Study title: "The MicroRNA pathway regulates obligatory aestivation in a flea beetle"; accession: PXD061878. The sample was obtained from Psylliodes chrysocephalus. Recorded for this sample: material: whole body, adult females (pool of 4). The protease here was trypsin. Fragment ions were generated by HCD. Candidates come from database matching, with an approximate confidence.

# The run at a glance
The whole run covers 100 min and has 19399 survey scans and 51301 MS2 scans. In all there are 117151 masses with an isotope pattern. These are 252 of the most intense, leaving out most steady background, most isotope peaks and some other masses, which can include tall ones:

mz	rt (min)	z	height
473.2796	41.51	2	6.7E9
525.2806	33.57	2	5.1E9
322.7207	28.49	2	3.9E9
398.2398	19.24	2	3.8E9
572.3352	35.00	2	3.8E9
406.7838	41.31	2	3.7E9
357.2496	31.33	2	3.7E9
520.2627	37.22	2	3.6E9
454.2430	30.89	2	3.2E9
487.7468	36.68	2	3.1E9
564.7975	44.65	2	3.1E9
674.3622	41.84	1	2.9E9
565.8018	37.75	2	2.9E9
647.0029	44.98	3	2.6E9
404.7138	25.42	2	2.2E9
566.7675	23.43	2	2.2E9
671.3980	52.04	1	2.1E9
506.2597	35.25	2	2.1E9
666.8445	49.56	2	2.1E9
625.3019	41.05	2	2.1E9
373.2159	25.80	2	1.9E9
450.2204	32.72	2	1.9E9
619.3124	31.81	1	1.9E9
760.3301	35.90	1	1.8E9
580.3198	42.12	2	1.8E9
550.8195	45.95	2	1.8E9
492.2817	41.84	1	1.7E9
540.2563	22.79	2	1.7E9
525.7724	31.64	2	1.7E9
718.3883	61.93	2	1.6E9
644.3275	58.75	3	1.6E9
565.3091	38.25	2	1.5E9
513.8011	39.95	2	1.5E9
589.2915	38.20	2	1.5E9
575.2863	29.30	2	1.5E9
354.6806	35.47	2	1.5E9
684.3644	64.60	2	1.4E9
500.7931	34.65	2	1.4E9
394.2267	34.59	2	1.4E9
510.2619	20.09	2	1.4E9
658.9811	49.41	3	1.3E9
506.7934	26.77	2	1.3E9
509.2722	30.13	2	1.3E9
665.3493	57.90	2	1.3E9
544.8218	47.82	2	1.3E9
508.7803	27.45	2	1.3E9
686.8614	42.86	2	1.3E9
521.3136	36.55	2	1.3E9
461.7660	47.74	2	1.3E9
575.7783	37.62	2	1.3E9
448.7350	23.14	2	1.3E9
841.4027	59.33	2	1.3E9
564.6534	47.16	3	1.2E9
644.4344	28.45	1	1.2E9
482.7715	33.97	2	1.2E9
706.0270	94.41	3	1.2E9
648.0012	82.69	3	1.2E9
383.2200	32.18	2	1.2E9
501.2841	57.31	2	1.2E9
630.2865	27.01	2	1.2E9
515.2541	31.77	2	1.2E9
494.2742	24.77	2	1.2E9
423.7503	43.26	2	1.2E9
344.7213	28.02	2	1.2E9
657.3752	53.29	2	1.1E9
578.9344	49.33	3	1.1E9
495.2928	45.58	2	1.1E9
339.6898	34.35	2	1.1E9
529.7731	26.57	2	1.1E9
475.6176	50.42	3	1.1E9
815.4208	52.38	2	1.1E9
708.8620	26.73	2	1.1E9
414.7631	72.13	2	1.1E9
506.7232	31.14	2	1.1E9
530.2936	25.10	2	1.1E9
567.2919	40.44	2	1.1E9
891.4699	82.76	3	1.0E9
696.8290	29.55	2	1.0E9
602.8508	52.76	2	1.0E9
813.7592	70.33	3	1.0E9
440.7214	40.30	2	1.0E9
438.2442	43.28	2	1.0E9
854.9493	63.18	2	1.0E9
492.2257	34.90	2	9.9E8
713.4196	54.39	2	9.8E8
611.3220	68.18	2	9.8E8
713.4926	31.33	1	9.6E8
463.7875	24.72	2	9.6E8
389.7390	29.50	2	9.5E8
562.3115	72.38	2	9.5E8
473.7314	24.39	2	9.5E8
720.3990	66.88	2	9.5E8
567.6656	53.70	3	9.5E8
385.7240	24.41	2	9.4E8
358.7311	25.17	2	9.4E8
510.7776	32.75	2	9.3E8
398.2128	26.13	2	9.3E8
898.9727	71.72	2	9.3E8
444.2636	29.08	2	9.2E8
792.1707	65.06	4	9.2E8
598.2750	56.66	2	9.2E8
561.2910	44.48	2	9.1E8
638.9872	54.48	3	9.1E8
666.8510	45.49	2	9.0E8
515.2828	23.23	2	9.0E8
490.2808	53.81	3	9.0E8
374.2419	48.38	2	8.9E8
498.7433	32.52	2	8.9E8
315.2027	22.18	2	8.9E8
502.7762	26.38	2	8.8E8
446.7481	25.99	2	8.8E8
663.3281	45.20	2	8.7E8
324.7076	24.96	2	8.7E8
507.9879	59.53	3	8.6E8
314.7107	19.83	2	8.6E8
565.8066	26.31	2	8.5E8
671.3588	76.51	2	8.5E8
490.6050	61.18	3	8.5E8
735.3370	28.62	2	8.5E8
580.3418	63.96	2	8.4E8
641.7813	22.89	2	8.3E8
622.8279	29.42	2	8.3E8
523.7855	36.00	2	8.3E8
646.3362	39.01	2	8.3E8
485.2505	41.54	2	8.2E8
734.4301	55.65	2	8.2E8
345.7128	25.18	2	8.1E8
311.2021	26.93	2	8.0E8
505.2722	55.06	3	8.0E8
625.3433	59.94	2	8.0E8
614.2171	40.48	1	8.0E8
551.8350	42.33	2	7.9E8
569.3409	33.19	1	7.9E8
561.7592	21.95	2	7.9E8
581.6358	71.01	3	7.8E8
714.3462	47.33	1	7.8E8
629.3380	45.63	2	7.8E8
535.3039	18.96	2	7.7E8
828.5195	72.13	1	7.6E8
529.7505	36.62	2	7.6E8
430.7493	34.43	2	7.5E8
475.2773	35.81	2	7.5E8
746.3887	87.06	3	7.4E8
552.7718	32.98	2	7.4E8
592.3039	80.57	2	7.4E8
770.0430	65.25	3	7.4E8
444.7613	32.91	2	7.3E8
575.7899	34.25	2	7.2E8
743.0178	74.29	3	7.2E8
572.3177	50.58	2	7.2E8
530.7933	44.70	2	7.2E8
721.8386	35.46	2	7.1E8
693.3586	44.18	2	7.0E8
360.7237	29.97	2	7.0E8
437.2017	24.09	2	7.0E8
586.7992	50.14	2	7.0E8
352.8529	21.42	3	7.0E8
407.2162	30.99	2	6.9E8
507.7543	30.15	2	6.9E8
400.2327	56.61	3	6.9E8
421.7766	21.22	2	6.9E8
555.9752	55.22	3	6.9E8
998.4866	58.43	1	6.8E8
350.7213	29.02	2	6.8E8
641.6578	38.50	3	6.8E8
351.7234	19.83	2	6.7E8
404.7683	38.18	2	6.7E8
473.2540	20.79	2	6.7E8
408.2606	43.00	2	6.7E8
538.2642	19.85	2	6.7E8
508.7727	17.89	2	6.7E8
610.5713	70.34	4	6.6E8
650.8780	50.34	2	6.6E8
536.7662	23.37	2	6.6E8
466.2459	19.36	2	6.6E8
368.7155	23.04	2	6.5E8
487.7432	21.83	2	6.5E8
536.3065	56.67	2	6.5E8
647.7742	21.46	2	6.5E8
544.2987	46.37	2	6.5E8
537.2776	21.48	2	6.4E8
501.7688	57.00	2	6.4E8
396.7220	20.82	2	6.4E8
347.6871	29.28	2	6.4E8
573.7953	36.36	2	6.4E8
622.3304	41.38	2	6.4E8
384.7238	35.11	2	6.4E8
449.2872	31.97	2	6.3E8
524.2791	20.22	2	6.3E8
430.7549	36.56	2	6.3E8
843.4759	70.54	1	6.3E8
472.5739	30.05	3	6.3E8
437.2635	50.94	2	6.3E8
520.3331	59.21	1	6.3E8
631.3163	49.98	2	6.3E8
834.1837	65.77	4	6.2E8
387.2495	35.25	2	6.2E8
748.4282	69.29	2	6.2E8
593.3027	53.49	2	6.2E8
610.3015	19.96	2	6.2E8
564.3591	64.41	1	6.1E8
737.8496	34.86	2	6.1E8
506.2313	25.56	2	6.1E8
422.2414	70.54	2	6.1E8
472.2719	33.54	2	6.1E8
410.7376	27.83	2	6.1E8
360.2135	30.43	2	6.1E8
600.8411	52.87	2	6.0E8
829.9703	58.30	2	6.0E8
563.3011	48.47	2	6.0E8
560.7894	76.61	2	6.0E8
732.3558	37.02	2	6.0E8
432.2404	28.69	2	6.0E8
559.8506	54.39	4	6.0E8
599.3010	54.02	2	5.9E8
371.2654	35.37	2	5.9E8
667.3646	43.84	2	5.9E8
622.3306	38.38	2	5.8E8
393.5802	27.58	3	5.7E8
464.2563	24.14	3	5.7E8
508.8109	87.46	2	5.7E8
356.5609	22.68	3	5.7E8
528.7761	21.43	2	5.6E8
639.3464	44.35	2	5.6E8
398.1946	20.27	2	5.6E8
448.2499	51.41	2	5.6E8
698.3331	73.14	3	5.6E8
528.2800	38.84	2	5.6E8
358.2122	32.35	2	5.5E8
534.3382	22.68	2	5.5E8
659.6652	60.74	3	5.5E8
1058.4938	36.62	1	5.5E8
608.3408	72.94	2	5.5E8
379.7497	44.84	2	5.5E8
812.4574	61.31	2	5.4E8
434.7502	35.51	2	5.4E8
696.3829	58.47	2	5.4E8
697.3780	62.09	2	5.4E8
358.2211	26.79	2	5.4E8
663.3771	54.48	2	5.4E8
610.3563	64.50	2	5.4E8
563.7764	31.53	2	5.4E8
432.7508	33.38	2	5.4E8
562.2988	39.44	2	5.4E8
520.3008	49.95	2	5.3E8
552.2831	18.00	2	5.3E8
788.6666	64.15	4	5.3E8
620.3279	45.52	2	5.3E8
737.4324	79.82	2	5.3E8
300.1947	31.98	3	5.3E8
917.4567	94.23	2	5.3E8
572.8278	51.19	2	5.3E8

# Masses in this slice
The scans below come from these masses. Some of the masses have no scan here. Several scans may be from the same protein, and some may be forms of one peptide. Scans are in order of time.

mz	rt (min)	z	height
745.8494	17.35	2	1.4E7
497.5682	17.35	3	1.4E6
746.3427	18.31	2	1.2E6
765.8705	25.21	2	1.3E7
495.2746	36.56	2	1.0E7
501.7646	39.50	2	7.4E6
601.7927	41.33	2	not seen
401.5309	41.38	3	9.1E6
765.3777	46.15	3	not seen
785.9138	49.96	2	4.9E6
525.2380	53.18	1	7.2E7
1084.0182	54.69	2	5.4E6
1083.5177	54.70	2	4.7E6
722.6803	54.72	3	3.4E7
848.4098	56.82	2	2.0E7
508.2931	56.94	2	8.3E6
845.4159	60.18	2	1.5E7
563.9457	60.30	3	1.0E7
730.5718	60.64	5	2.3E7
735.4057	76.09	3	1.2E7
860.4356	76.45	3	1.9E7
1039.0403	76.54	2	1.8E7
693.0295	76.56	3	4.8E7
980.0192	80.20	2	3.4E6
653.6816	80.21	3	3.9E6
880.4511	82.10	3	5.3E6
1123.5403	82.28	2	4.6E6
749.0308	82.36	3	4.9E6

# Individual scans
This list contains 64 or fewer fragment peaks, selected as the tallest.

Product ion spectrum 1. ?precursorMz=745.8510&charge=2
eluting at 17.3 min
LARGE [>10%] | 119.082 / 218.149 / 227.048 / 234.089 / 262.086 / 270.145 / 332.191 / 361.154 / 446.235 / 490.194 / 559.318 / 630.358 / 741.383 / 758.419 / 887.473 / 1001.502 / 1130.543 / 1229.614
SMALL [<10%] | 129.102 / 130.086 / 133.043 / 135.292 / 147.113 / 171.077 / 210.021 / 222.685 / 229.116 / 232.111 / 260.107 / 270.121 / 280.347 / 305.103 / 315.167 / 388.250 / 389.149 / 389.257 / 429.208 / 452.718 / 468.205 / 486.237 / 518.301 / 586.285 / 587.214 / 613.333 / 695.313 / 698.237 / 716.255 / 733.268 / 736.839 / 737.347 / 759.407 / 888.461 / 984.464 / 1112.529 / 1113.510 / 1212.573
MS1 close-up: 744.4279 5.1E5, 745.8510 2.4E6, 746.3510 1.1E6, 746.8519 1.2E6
Sequence: TC[+57.0215]VENEQALNNAK, secure, 99%
Source protein: Sidoreflexin (PSYICH_LOCUS7714, A0A9P0CYQ5)
Peak assignments: y1 147.11 | y2 218.15 | y3 332.19 | y4 446.24 | y5 559.32 | y6 630.36 | y7 758.42 | y8 887.47 | y9 1001.50 | y10 1130.54 | y11 1229.61 | y12++ 695.31 | b2 262.09 | b3 361.15 | b4 490.19 | y1-H2O 129.10 | y1-NH3 130.09 | y3-NH3 315.17 | y4-NH3 429.21 | y6-NH3 613.33 | y7-NH3 741.38 | y9-NH3 984.46 | y10-H2O 1112.53 | y10-NH3 1113.51 | y11-NH3 1212.57 | b5-NH3 587.21 | b6-NH3 716.26 | a2 234.09 | precursor-H2O++ 736.84 | precursor-NH3++ 737.35 | internal-VE 229.12 | internal-C[+57.0215]V-CO 232.11 | internal-C[+57.0215]V 260.11 | internal-C[+57.0215]VE 389.15 | Imm-C(cam) 133.04

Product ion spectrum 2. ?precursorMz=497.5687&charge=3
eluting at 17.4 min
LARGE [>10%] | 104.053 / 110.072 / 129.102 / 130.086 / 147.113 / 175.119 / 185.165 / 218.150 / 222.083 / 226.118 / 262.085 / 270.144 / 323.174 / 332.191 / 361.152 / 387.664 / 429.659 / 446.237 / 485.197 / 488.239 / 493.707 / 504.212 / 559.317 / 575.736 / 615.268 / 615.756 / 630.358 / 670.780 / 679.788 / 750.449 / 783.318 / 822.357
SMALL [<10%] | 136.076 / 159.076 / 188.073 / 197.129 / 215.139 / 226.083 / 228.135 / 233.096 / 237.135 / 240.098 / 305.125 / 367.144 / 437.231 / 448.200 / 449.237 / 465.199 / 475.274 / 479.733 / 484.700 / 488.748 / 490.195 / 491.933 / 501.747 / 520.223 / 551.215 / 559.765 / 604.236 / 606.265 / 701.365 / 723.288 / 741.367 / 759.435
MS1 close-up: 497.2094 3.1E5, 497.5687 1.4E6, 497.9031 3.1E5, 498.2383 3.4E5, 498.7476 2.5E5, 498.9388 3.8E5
The same neutral mass as scan 1, in a different charge state and at about the same time. The peaks in common include scan 1's b3, b4, y1, y2, y3, y4, y5 and y6.
Sequence: TC[+57.0215]VENEQALNNAK, secure, 99%
Source protein: Sidoreflexin (PSYICH_LOCUS7714, A0A9P0CYQ5)
Peak assignments: y1 147.11 | y2 218.15 | y3 332.19 | y4 446.24 | y5 559.32 | y6 630.36 | b2 262.09 | b3 361.15 | b4 490.20 | b5 604.24 | y1-H2O 129.10 | y1-NH3 130.09

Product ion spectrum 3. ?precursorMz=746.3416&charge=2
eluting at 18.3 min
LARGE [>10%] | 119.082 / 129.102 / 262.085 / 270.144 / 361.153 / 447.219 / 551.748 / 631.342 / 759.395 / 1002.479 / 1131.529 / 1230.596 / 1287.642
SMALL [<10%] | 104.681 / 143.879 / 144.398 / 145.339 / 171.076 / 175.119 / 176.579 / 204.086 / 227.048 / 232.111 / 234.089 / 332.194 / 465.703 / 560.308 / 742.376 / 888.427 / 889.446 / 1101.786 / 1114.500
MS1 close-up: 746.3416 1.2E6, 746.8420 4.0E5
Compared with scan 1, this peptide measures about 0.98 Da heavier. Shared peaks include scan 1's b2, b3 and y3. Shifted by that mass: scan 1's y4 to 447.22, y5 to 560.31, y6 to 631.34, y7 to 759.40, y9 to 1002.48.
Sequence: TC[+57.0215]VENEQALN[+0.9840]NAK, probable, 95%
Source protein: Sidoreflexin (PSYICH_LOCUS7714, A0A9P0CYQ5)
Peak assignments: y3 332.19 | y4 447.22 | y5 560.31 | y6 631.34 | y7 759.40 | y9 1002.48 | y10 1131.53 | y11 1230.60 | b2 262.09 | b3 361.15 | y1-H2O 129.10 | y7-NH3 742.38 | y10-NH3 1114.50 | a2 234.09

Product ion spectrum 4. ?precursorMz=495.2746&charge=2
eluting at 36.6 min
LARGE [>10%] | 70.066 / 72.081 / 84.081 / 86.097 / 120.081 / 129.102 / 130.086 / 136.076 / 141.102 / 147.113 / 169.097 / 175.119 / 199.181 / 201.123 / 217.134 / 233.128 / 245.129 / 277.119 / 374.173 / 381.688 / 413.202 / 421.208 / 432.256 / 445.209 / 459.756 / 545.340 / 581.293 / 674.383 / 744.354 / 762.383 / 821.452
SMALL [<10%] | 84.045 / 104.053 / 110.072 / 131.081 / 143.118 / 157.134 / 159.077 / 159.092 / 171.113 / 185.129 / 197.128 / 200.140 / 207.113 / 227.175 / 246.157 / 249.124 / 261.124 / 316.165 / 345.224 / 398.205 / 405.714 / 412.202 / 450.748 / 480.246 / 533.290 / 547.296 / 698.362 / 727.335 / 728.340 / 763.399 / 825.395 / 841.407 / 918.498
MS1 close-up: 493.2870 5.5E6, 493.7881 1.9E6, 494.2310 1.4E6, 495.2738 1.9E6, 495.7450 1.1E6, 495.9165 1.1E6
Sequence: APFEISVAR, secure, 99%
Source protein: Aminopeptidase (PSYICH_LOCUS3205, A0A9P0G6J7)
Peak assignments: y1 175.12 | y2 246.16 | y3 345.22 | y4 432.26 | y5 545.34 | y6 674.38 | y7 821.45 | y8 918.50 | y8++ 459.76 | b2 169.10 | b3 316.17 | b4 445.21 | y8-H2O++ 450.75 | a2 141.10 | internal-VA-CO 143.12 | internal-VA 171.11 | internal-IS 201.12 | internal-PF-CO 217.13 | internal-PF 245.13 | internal-FE-CO 249.12 | internal-FE 277.12 | internal-PFE 374.17 | Imm-P 70.07 | Imm-V 72.08 | Imm-E-H2O 84.05 | Imm-L/I 86.10 | Imm-F 120.08

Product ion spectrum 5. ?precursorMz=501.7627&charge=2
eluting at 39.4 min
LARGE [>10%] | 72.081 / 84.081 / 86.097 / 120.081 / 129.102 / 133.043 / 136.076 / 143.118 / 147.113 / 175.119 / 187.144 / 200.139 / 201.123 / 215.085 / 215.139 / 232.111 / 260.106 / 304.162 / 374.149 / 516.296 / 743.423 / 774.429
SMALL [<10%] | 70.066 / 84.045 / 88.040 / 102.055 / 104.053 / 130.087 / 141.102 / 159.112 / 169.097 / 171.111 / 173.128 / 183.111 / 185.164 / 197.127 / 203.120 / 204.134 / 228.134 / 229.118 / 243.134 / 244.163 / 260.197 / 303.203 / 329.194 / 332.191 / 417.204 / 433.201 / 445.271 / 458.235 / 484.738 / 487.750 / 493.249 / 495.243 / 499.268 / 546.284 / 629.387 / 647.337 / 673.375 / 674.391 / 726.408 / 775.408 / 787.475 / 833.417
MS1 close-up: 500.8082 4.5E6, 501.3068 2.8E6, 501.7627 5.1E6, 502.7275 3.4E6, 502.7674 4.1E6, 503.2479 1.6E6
Sequence: C[+57.0215]VNIPLMR, probable, 90%
Source protein: Sidoreflexin (PSYICH_LOCUS7714, A0A9P0CYQ5)
Peak assignments: y1 175.12 | y4 516.30 | y6 743.42 | b2 260.11 | b3 374.15 | y4-NH3 499.27 | a1 133.04 | a2 232.11 | precursor-NH3++ 493.25 | internal-NI-CO 200.14 | internal-NI 228.13 | Imm-P 70.07 | Imm-V 72.08 | Imm-L/I 86.10 | Imm-M 104.05

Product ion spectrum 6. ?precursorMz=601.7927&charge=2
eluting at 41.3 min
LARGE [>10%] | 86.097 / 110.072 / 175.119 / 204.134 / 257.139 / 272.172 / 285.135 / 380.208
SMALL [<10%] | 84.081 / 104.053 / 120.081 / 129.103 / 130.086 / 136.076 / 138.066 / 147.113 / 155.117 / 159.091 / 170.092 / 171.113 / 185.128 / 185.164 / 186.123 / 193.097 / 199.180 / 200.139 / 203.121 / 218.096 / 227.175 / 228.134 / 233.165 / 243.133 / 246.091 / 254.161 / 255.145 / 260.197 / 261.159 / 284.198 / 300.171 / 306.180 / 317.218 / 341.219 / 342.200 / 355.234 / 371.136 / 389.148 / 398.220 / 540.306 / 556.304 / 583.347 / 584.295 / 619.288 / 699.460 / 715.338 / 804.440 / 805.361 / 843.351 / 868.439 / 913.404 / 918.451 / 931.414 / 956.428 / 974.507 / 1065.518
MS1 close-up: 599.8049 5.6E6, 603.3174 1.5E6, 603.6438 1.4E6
Sequence: HFLWMTDPR, secure, 99%
Source protein: Sidoreflexin (PSYICH_LOCUS7714, A0A9P0CYQ5)
Peak assignments: y1 175.12 | y2 272.17 | y5 619.29 | y6 805.36 | y7 918.45 | y8 1065.52 | b2 285.14 | b3 398.22 | b4 584.30 | b5 715.34 | b7 931.41 | y2-H2O 254.16 | y2-NH3 255.15 | b3-H2O 380.21 | b7-H2O 913.40 | a2 257.14 | a4 556.30 | internal-FL-CO 233.17 | internal-FL 261.16 | internal-LW 300.17 | Imm-L/I 86.10 | Imm-M 104.05 | Imm-H 110.07 | Imm-F 120.08 | Imm-W 159.09

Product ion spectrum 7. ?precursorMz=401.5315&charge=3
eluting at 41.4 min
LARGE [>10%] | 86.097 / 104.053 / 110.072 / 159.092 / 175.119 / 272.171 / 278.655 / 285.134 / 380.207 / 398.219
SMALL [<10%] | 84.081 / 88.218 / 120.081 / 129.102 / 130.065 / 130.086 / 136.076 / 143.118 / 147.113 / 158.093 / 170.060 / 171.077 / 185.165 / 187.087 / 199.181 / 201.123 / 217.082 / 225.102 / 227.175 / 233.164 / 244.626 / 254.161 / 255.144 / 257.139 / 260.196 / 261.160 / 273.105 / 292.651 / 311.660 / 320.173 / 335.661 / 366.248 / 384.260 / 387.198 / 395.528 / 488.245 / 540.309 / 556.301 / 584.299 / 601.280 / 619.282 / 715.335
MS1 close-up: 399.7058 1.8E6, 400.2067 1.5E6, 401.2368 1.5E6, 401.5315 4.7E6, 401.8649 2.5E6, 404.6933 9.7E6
Same neutral mass as scan 6, in a different charge state and at about the same time. Recurring here: scan 6's b2, b3, b4, b5, y1, y2 and y5.
Sequence: HFLWMTDPR, secure, 99%
Source protein: Sidoreflexin (PSYICH_LOCUS7714, A0A9P0CYQ5)
Peak assignments: y1 175.12 | y2 272.17 | y3 387.20 | y4 488.25 | y4++ 244.63 | y5 619.28 | b2 285.13 | b3 398.22 | b4 584.30 | b4++ 292.65 | b5 715.34 | y1-NH3 158.09 | y2-H2O 254.16 | y2-NH3 255.14 | y5-H2O 601.28 | b3-H2O 380.21 | a2 257.14 | a4 556.30 | precursor-H2O+++ 395.53 | internal-TD 217.08 | internal-FL-CO 233.16 | internal-FL 261.16 | Imm-L/I 86.10 | Imm-M 104.05 | Imm-H 110.07 | Imm-F 120.08 | Imm-W 159.09

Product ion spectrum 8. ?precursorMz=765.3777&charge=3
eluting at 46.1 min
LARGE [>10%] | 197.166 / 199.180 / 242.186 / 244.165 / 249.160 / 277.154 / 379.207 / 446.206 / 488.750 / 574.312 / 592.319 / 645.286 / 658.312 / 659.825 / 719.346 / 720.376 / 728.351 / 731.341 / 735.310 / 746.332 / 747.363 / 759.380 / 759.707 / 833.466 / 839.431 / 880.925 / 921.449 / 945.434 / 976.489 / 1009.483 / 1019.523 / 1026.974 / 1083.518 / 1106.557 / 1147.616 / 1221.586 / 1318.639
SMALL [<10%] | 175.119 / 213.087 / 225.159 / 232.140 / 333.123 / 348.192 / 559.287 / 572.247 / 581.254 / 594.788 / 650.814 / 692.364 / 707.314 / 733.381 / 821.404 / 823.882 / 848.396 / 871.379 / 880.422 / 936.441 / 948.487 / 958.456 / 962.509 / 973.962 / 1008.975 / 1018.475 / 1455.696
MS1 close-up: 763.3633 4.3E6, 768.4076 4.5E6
Sequence: KLYESAFHPDSGELQNVFGR, secure, 99%
Source protein: Sidoreflexin (PSYICH_LOCUS7714, A0A9P0CYQ5)
Peak assignments: y1 175.12 | y2 232.14 | y3 379.21 | y5 592.32 | y6 720.38 | y7 833.47 | y8 962.51 | y9 1019.52 | y10 1106.56 | y11 1221.59 | y12 1318.64 | y12++ 659.83 | y13 1455.70 | y13++ 728.35 | y16++ 880.93 | y17++ 945.43 | y18++ 1026.97 | y19++ 1083.52 | b2 242.19 | b6 692.36 | b7 839.43 | b8 976.49 | b8++ 488.75 | b10++ 594.79 | b13++ 731.34 | b17++ 958.46 | y12-H2O++ 650.81 | y13-H2O++ 719.35 | y17-H2O++ 936.44 | y18-NH3++ 1018.48 | b2-NH3 225.16 | precursor-H2O+++ 759.38 | precursor-NH3+++ 759.71 | internal-PD 213.09 | internal-LY-CO 249.16 | internal-LY 277.15

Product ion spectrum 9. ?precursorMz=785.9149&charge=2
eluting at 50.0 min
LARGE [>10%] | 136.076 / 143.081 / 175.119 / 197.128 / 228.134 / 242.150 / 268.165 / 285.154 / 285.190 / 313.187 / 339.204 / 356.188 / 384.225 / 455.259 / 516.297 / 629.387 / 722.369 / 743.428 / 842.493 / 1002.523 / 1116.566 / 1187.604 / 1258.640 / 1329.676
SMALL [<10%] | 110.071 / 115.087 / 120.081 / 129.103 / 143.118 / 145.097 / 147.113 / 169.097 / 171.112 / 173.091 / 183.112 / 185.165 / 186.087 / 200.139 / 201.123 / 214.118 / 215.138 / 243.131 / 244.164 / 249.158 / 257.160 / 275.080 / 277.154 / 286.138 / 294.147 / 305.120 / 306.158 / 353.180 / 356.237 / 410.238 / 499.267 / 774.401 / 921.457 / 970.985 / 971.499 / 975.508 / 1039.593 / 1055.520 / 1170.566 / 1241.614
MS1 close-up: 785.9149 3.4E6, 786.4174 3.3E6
Against scan 5, this peptide measures about 568.30 Da heavier. The peaks in common include scan 5's y1, y4 and y6.
Sequence: AAVAAANC[+57.0215]VNIPLMR, secure, 99%
Source protein: Sidoreflexin (PSYICH_LOCUS7714, A0A9P0CYQ5)
Peak assignments: y1 175.12 | y2 306.16 | y4 516.30 | y5 629.39 | y6 743.43 | y7 842.49 | y8 1002.52 | y9 1116.57 | y10 1187.60 | y11 1258.64 | y12 1329.68 | b2 143.08 | b3 242.15 | b4 313.19 | b5 384.23 | b6 455.26 | y4-NH3 499.27 | y10-NH3 1170.57 | y11-NH3 1241.61 | a2 115.09 | a4 285.19 | internal-AV-CO 143.12 | internal-AV 171.11 | internal-AN 186.09 | internal-NI-CO 200.14 | internal-VN 214.12 | internal-NI 228.13 | internal-NC[+57.0215] 275.08

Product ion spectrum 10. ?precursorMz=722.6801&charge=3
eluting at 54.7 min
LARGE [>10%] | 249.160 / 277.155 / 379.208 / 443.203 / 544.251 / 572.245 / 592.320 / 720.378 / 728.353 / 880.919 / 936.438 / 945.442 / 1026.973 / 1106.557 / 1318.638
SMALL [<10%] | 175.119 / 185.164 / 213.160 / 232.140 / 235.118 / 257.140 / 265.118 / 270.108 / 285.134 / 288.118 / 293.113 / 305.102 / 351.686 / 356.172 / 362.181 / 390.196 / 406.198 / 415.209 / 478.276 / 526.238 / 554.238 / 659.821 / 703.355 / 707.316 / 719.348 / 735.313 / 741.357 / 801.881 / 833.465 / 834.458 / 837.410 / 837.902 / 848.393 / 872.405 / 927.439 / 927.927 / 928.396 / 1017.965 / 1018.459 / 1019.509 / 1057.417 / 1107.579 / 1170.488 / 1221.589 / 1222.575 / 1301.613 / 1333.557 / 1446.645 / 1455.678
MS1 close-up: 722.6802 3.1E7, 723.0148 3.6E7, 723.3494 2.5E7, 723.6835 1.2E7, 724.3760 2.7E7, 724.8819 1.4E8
Against scan 8, the neutral mass is about 128.09 Da lighter. Recurring here: scan 8's y7, y10, y11, y12, y12++, y13++, y16++ and y18++. Shifted by that mass: that scan's b8 to 848.39 (b7 here).
Sequence: LYESAFHPDSGELQNVFGR, secure, 99%
Source protein: Sidoreflexin (PSYICH_LOCUS7714, A0A9P0CYQ5)
Peak assignments: y1 175.12 | y2 232.14 | y3 379.21 | y4 478.28 | y5 592.32 | y6 720.38 | y7 833.47 | y10 1106.56 | y11 1221.59 | y12 1318.64 | y12++ 659.82 | y13++ 728.35 | y14++ 801.88 | y15++ 837.41 | y16++ 880.92 | y18++ 1026.97 | b2 277.16 | b3 406.20 | b7 848.39 | b8 945.44 | b12 1333.56 | b13 1446.65 | y3-NH3 362.18 | y6-NH3 703.36 | y12-NH3 1301.61 | y13-H2O++ 719.35 | y16-NH3++ 872.41 | y17-H2O++ 936.44 | y18-H2O++ 1017.97 | y18-NH3++ 1018.46 | b8-H2O 927.44 | a2 249.16 | internal-HP 235.12 | internal-FH-CO 257.14 | internal-YE-CO 265.12 | internal-ESA-H2O 270.11 | internal-FH 285.13 | internal-ESA 288.12 | internal-YE 293.11 | internal-AFH 356.17 | internal-SAFH 443.20

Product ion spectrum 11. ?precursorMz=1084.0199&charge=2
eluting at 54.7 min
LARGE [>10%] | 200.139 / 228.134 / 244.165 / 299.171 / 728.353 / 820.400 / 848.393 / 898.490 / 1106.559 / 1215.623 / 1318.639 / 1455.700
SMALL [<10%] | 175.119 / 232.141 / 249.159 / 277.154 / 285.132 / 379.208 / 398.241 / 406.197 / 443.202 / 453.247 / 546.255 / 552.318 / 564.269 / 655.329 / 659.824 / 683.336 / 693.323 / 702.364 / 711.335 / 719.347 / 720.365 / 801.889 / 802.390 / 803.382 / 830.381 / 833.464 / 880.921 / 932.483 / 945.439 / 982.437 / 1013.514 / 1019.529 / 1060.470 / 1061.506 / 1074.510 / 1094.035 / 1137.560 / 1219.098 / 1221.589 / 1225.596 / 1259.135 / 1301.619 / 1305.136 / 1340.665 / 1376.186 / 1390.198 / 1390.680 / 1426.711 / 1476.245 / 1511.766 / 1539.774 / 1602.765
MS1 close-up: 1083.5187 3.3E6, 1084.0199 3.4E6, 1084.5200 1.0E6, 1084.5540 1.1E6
Sequence: LYESAFHPDSGELQNVFGR via the M+1 peak, secure, 99%
Source protein: Sidoreflexin (PSYICH_LOCUS7714, A0A9P0CYQ5)
Peak assignments: y1 175.12 | y2 232.14 | y3 379.21 | y7 833.46 | y9 1019.53 | y10 1106.56 | y11 1221.59 | y12 1318.64 | y12++ 659.82 | y13 1455.70 | y13++ 728.35 | y14 1602.77 | y14++ 801.89 | y16++ 880.92 | b2 277.15 | b3 406.20 | b5 564.27 | b6 711.34 | b7 848.39 | b8 945.44 | b9 1060.47 | y12-NH3 1301.62 | y13-H2O++ 719.35 | b5-H2O 546.26 | b6-H2O 693.32 | b7-H2O 830.38 | a2 249.16 | a6 683.34 | a7 820.40 | precursor-H2O++ 1074.51 | internal-FH 285.13 | internal-SAFH 443.20 | y14++ M+1 802.39

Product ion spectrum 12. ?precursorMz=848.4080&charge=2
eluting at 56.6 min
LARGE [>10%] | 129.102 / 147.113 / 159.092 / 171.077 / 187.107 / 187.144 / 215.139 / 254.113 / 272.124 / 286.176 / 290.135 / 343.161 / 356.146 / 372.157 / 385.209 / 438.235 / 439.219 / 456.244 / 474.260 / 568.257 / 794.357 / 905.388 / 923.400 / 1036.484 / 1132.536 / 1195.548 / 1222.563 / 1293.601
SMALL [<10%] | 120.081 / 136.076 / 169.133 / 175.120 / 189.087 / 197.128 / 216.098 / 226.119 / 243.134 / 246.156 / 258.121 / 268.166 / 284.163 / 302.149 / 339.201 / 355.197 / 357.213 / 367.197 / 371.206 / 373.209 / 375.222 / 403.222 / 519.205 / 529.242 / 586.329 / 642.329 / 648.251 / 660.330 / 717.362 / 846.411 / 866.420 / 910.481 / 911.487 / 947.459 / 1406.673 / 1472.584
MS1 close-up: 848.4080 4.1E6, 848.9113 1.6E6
Sequence: TSTIAWLEPEEYEK, secure, 99%
Source protein: Sidoreflexin (PSYICH_LOCUS7714, A0A9P0CYQ5)
Peak assignments: y1 147.11 | y3 439.22 | y4 568.26 | y6 794.36 | y7 923.40 | y8 1036.48 | y9 1222.56 | y10 1293.60 | y11 1406.67 | b2 189.09 | b3 290.14 | b4 403.22 | b5 474.26 | b6 660.33 | y1-H2O 129.10 | y7-H2O 905.39 | b2-H2O 171.08 | b3-H2O 272.12 | b4-H2O 385.21 | b5-H2O 456.24 | b6-H2O 642.33 | a4 375.22 | internal-TI-CO 187.14 | internal-TI-H2O 197.13 | internal-TI 215.14 | internal-LE 243.13 | internal-TIA-H2O 268.17 | internal-TIA 286.18 | internal-EPE 356.15 | internal-IAW 371.21 | internal-STIA 373.21 | internal-PEEY 519.21 | internal-PEEYE 648.25 | Imm-Y 136.08 | Imm-W 159.09

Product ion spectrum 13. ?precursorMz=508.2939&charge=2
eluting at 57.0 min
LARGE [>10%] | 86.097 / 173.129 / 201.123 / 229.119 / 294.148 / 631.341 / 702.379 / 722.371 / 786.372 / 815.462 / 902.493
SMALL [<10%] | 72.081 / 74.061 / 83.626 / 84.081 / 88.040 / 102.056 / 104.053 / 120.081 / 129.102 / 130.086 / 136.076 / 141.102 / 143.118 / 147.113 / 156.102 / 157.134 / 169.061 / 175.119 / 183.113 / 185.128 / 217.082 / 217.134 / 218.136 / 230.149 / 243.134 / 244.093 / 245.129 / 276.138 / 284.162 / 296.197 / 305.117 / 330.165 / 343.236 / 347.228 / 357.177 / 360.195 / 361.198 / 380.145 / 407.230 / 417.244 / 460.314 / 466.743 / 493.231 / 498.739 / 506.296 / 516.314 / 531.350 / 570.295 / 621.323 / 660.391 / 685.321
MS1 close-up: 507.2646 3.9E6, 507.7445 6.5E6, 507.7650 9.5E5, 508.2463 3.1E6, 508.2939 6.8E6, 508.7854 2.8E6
Sequence: ISLADVLER, secure, 99%
Source protein: Aminopeptidase (PSYICH_LOCUS3205, A0A9P0G6J7)
Peak assignments: y1 175.12 | y3 417.24 | y4 516.31 | y5 631.34 | y6 702.38 | y7 815.46 | y8 902.49 | b2 201.12 | b2-H2O 183.11 | b3-H2O 296.20 | a2 173.13 | internal-LA-CO 157.13 | internal-LA 185.13 | internal-LE 243.13 | Imm-V 72.08 | Imm-L/I 86.10 | Imm-D 88.04 | Imm-E 102.06

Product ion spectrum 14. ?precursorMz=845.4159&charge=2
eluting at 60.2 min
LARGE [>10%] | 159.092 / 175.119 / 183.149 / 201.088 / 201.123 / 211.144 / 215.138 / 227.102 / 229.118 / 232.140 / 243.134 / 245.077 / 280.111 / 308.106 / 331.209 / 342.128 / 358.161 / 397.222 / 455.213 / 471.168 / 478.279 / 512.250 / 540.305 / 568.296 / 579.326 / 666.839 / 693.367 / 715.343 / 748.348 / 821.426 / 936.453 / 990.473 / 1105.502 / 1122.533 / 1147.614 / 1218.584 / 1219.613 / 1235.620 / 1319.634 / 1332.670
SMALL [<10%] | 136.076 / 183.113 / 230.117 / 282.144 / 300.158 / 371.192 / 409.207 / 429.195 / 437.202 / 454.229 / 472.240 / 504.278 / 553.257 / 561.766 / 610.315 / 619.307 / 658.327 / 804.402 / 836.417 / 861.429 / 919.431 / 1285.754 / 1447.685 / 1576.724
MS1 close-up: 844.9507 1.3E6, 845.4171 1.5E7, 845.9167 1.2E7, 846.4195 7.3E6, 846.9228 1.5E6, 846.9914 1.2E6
Sequence: IDEPLWDQNTFVGR, secure, 99%
Source protein: Sidoreflexin (PSYICH_LOCUS7714, A0A9P0CYQ5)
Peak assignments: y1 175.12 | y2 232.14 | y3 331.21 | y4 478.28 | y5 579.33 | y6 693.37 | y7 821.43 | y8 936.45 | y9 1122.53 | y9++ 561.77 | y10 1235.62 | y11 1332.67 | y11++ 666.84 | b2 229.12 | b3 358.16 | b4 455.21 | b5 568.30 | y7-NH3 804.40 | y8-NH3 919.43 | y9-NH3 1105.50 | y9-NH3++ 553.26 | y10-NH3 1218.58 | y11-NH3++ 658.33 | b4-H2O 437.20 | a2 201.12 | a5 540.31 | precursor-H2O++ 836.42 | internal-PL-CO 183.15 | internal-PL 211.14 | internal-EP 227.10 | internal-DE 245.08 | internal-DEP 342.13 | internal-PLW 397.22 | internal-PLWD 512.25 | Imm-W 159.09

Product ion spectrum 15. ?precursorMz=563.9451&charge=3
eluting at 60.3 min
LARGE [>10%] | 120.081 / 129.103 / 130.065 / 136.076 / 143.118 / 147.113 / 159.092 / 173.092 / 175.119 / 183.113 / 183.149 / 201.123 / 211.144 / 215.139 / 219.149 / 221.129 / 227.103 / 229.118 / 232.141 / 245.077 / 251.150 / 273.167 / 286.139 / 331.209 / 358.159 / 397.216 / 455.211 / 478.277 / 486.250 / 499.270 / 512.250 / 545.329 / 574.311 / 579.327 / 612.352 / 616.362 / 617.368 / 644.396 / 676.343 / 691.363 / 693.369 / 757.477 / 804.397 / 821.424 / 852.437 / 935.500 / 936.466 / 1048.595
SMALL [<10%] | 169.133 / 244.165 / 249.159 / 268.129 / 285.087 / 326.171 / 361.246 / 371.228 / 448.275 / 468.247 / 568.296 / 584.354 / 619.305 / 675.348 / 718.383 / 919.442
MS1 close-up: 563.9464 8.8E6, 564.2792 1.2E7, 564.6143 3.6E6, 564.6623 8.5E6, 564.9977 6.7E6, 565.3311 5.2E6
Same neutral mass as scan 14, at another charge and at about the same time. The peaks in common include scan 14's y1, y2, y3, y4, y5, y6, y7 and y8.
Sequence: IDEPLWDQNTFVGR, secure, 99%
Source protein: Sidoreflexin (PSYICH_LOCUS7714, A0A9P0CYQ5)
Peak assignments: y1 175.12 | y2 232.14 | y3 331.21 | y4 478.28 | y5 579.33 | y6 693.37 | y7 821.42 | y8 936.47 | b2 229.12 | b3 358.16 | b4 455.21 | b5 568.30 | y6-H2O 675.35 | y6-NH3 676.34 | y7-NH3 804.40 | a2 201.12 | internal-PLWD 512.25 | Imm-F 120.08 | Imm-W 159.09
Looks chimeric with: TFLHLPPEIVPSTLK (3+, m/z 564.66): y1 147.11 | y3 361.25 | y4 448.28 | b4 499.27 | y5 545.33 | b5 612.35 | y6 644.40 | y7 757.48 | b8 935.50

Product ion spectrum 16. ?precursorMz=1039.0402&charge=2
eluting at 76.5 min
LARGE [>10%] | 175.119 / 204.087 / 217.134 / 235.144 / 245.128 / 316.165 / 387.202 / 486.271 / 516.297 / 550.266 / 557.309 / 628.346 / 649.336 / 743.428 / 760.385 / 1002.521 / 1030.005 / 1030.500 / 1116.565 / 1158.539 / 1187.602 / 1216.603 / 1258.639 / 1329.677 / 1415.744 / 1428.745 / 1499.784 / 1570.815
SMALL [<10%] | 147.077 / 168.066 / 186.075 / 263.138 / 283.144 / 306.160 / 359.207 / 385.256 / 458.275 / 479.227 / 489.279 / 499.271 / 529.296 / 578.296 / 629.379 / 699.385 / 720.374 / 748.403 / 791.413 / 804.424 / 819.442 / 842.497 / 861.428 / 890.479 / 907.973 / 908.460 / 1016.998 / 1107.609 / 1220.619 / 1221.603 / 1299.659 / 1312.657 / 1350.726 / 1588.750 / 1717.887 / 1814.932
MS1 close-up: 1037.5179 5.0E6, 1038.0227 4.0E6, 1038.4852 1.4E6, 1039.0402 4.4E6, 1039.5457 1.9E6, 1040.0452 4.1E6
Relative to scan 9, this peptide measures about 506.25 Da heavier. Shared peaks include scan 9's y5, y6, y7, y8, y9, y10, y11 and y12. Shifted by that mass: scan 9's b2 to 649.34 (b6 here), b3 to 748.40 (b7 here), b4 to 819.44 (b8 here), b5 to 890.48 (b9 here).
Sequence: YVPFAAVAAANC[+57.0215]VNIPLMR, secure, 99%
Source protein: Sidoreflexin (PSYICH_LOCUS7714, A0A9P0CYQ5)
Peak assignments: y1 175.12 | y2 306.16 | y4 516.30 | y5 629.38 | y6 743.43 | y7 842.50 | y8 1002.52 | y9 1116.57 | y10 1187.60 | y11 1258.64 | y12 1329.68 | y13 1428.75 | y14 1499.78 | y15 1570.82 | y16 1717.89 | y17 1814.93 | y17++ 907.97 | b2 263.14 | b5 578.30 | b6 649.34 | b7 748.40 | b8 819.44 | b9 890.48 | y4-NH3 499.27 | y12-NH3 1312.66 | b2-H2O 245.13 | a2 235.14 | internal-PFA 316.17 | internal-PFAA 387.20 | internal-PFAAV 486.27 | internal-PFAAVA 557.31

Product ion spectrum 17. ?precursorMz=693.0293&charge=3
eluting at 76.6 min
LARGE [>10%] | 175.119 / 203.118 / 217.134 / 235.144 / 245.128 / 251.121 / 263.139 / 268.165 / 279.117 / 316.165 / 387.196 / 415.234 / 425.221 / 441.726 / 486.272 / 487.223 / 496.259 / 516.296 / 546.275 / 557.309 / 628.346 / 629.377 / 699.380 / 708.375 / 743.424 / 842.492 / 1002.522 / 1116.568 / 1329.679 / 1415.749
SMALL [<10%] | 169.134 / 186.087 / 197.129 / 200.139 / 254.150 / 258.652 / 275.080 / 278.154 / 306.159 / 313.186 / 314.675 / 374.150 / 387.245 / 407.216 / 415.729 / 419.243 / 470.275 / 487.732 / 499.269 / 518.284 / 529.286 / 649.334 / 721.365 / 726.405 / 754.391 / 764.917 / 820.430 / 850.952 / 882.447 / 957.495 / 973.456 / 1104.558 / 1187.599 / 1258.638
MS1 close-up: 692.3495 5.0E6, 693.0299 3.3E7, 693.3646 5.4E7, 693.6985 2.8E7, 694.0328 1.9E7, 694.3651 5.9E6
Same neutral mass as scan 16, in a different charge state and at about the same time. The peaks in common include that scan's y5, y6, y7, y8, y9, y10, y11 and y12.
Sequence: YVPFAAVAAANC[+57.0215]VNIPLMR, secure, 99%
Source protein: Sidoreflexin (PSYICH_LOCUS7714, A0A9P0CYQ5)
Peak assignments: y1 175.12 | y2 306.16 | y3 419.24 | y4 516.30 | y4++ 258.65 | y5 629.38 | y6 743.42 | y7 842.49 | y8 1002.52 | y9 1116.57 | y10 1187.60 | y11 1258.64 | y12 1329.68 | b2 263.14 | b6 649.33 | y4-NH3 499.27 | b2-H2O 245.13 | a2 235.14 | internal-VP-CO 169.13 | internal-AN 186.09 | internal-VP 197.13 | internal-NC[+57.0215] 275.08 | internal-AAVA 313.19 | internal-PFA 316.17 | internal-NC[+57.0215]V 374.15 | internal-VPFA 415.23 | internal-PFAAV 486.27 | internal-PFAAVA 557.31

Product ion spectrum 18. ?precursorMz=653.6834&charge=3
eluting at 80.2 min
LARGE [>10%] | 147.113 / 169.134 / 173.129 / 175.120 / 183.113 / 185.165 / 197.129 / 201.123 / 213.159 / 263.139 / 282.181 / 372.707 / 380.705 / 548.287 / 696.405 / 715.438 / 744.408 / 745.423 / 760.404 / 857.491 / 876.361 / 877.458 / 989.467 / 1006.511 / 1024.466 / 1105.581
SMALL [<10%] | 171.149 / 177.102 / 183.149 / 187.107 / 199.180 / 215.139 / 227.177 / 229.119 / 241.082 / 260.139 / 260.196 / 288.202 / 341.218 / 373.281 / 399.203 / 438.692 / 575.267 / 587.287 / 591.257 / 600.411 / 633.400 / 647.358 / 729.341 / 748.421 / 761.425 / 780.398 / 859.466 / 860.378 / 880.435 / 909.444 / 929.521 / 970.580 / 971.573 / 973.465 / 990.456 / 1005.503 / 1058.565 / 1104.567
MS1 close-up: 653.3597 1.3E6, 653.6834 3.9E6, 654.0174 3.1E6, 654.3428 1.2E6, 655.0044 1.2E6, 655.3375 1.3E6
Sequence: IVMC[+57.0215]APGM[+15.9949]LILPVIMER, probable, 95%
Source protein: Sidoreflexin (PSYICH_LOCUS7714, A0A9P0CYQ5)
Peak assignments: y1 175.12 | y4 548.29 | y5 647.36 | y6 744.41 | y6++ 372.71 | y7 857.49 | y8 970.58 | b2 213.16 | b5 575.27 | b7 729.34 | b9 989.47 | a2 185.17

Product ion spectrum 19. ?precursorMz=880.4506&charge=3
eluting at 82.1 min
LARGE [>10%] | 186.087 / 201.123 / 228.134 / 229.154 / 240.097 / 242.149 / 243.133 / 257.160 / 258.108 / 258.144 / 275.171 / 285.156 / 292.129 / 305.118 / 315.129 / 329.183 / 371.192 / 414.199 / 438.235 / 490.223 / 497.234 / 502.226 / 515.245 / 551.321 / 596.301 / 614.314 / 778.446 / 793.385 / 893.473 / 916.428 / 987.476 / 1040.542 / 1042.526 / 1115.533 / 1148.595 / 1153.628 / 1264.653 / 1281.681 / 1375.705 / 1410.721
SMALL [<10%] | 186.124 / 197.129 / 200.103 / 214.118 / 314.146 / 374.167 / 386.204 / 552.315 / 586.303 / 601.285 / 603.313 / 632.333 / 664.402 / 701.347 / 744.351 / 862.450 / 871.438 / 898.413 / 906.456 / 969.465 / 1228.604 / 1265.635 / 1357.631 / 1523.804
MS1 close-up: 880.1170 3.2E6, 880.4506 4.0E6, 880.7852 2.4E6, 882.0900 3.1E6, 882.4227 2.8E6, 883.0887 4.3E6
Sequence: SIQGEVSTNAQIEQIFDNLIYQK via the M+1 peak, secure, 99%
Source protein: Aminopeptidase (PSYICH_LOCUS3205, A0A9P0G6J7)
Peak assignments: y2 275.17 | y3 438.24 | y4 551.32 | y5 664.40 | y6 778.45 | y7 893.47 | y8 1040.54 | y9 1153.63 | y10 1281.68 | y11 1410.72 | y12 1523.80 | b2 201.12 | b3 329.18 | b4 386.20 | b5 515.25 | b6 614.31 | b7 701.35 | b9 916.43 | b10 987.48 | b11 1115.53 | y2-H2O 257.16 | y2-NH3 258.14 | y10-NH3 1264.65 | b5-H2O 497.23 | b6-H2O 596.30 | b10-H2O 969.47 | internal-QG 186.09 | internal-AQ 200.10 | internal-NL 228.13 | internal-EQ-H2O 240.10 | internal-IQ 242.15 | internal-IE 243.13 | internal-EQ 258.11 | internal-YQ 292.13 | internal-NAQ 314.15 | internal-QGE 315.13 | internal-QIE 371.19 | internal-STNA 374.17 | internal-QGEV 414.20

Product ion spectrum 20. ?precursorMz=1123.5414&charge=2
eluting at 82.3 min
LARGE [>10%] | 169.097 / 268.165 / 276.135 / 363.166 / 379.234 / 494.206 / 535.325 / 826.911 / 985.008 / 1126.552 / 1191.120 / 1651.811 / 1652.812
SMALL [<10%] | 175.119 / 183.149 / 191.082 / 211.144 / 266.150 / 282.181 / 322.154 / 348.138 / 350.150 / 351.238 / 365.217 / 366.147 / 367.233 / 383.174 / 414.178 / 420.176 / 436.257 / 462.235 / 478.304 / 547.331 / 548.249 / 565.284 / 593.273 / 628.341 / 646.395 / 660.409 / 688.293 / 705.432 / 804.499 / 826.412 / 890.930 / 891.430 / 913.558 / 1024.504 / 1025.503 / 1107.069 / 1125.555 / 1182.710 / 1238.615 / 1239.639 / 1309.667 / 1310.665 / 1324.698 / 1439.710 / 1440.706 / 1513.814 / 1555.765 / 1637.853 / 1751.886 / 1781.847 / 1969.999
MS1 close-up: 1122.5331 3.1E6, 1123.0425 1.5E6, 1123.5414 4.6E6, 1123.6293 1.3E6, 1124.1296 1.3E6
Sequence: MSFQVPGGMAITGAMLQWYR via the M+2 peak, probable, 90%
Source protein: Sidoreflexin (PSYICH_LOCUS7714, A0A9P0CYQ5)
Peak assignments: y1 175.12 | y8 1024.50 | y9 1125.56 | y10 1238.62 | y11 1309.67 | y12 1440.71 | y15 1651.81 | y15++ 826.41 | b3 366.15 | b4 494.21 | b5 593.27 | b3-H2O 348.14 | a2 191.08 | y15++ M+1 826.91 | y8 M+1 1025.50 | y9 M+1 1126.55 | y11 M+1 1310.67 | y15 M+1 1652.81

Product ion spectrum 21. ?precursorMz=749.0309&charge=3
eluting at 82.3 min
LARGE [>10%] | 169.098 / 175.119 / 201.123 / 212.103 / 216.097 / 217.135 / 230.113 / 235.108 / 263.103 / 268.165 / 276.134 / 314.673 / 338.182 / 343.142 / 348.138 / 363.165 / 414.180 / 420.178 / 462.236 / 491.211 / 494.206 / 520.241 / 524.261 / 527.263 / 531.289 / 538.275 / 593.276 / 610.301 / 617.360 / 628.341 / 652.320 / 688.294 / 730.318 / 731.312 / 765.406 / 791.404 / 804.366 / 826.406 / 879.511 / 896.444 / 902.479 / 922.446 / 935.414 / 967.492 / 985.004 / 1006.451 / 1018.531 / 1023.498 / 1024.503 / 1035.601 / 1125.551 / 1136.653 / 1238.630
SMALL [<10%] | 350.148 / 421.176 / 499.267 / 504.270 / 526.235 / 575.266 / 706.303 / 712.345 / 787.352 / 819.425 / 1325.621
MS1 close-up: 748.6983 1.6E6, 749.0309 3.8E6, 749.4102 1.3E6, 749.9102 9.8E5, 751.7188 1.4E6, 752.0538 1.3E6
Sequence: MSFQVPGGMAITGAMLQWYR via the M+1 peak, secure, 99%
Source protein: Sidoreflexin (PSYICH_LOCUS7714, A0A9P0CYQ5)
Peak assignments: y1 175.12 | y2 338.18 | y3 524.26 | y4 652.32 | y5 765.41 | y6 896.44 | y7 967.49 | y8 1024.50 | y9 1125.55 | y10 1238.63 | y15++ 826.41 | b4 494.21 | b5 593.28 | b8 804.37 | b9 935.41 | b10 1006.45 | y12-NH3++ 712.35 | b3-H2O 348.14 | b5-H2O 575.27 | b7-NH3 730.32 | b8-NH3 787.35 | internal-PGG 212.10 | internal-TGA 230.11 | internal-SF 235.11 | internal-FQ 276.13 | internal-PGGM 343.14 | internal-WY 350.15 | internal-SFQ 363.17 | internal-PGGMA 414.18 | internal-SFQV 462.24 | internal-PGGMAI 527.26

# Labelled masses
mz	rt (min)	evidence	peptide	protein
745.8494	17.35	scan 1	TC[+57.0215]VENEQALNNAK	Sidoreflexin (A0A9P0CYQ5)
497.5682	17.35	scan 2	TC[+57.0215]VENEQALNNAK	Sidoreflexin (A0A9P0CYQ5)
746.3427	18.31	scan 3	TC[+57.0215]VENEQALN[+0.9840]NAK	Sidoreflexin (A0A9P0CYQ5)
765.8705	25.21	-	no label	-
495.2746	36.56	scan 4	APFEISVAR	Aminopeptidase (A0A9P0G6J7)
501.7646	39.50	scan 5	C[+57.0215]VNIPLMR	Sidoreflexin (A0A9P0CYQ5)
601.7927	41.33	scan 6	HFLWMTDPR	Sidoreflexin (A0A9P0CYQ5)
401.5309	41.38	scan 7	HFLWMTDPR	Sidoreflexin (A0A9P0CYQ5)
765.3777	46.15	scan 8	KLYESAFHPDSGELQNVFGR	Sidoreflexin (A0A9P0CYQ5)
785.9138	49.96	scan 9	AAVAAANC[+57.0215]VNIPLMR	Sidoreflexin (A0A9P0CYQ5)
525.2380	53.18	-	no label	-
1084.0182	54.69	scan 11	LYESAFHPDSGELQNVFGR via the M+1 peak	Sidoreflexin (A0A9P0CYQ5)
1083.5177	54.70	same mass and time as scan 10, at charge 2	LYESAFHPDSGELQNVFGR	Sidoreflexin (A0A9P0CYQ5)
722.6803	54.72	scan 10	LYESAFHPDSGELQNVFGR	Sidoreflexin (A0A9P0CYQ5)
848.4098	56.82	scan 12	TSTIAWLEPEEYEK	Sidoreflexin (A0A9P0CYQ5)
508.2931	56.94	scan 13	ISLADVLER	Aminopeptidase (A0A9P0G6J7)
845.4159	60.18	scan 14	IDEPLWDQNTFVGR	Sidoreflexin (A0A9P0CYQ5)
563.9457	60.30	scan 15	IDEPLWDQNTFVGR	Sidoreflexin (A0A9P0CYQ5)
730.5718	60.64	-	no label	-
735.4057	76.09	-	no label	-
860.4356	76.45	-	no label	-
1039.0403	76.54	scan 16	YVPFAAVAAANC[+57.0215]VNIPLMR	Sidoreflexin (A0A9P0CYQ5)
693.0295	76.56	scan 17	YVPFAAVAAANC[+57.0215]VNIPLMR	Sidoreflexin (A0A9P0CYQ5)
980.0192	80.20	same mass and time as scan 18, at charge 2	IVMC[+57.0215]APGM[+15.9949]LILPVIMER	Sidoreflexin (A0A9P0CYQ5)
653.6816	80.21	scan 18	IVMC[+57.0215]APGM[+15.9949]LILPVIMER	Sidoreflexin (A0A9P0CYQ5)
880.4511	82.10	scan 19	SIQGEVSTNAQIEQIFDNLIYQK via the M+1 peak	Aminopeptidase (A0A9P0G6J7)
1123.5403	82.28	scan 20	MSFQVPGGMAITGAMLQWYR via the M+2 peak	Sidoreflexin (A0A9P0CYQ5)
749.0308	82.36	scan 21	MSFQVPGGMAITGAMLQWYR via the M+1 peak	Sidoreflexin (A0A9P0CYQ5)

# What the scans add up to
- Scans 1, 2, 3, 5, 6, 7, 8, 9, 10, 11, 12, 14, 15, 16, 17, 18, 20 and 21: 11 peptides of Sidoreflexin (PSYICH_LOCUS7714, A0A9P0CYQ5). These scans cover residues 7-20, 23-44, 69-108, 176-194, 231-247 and 292-305 of its 324 residues.
- Scans 4, 13 and 19: 3 peptides of Aminopeptidase (PSYICH_LOCUS3205, A0A9P0G6J7). These scans cover residues 254-262, 322-330 and 542-564 of its 1051 residues.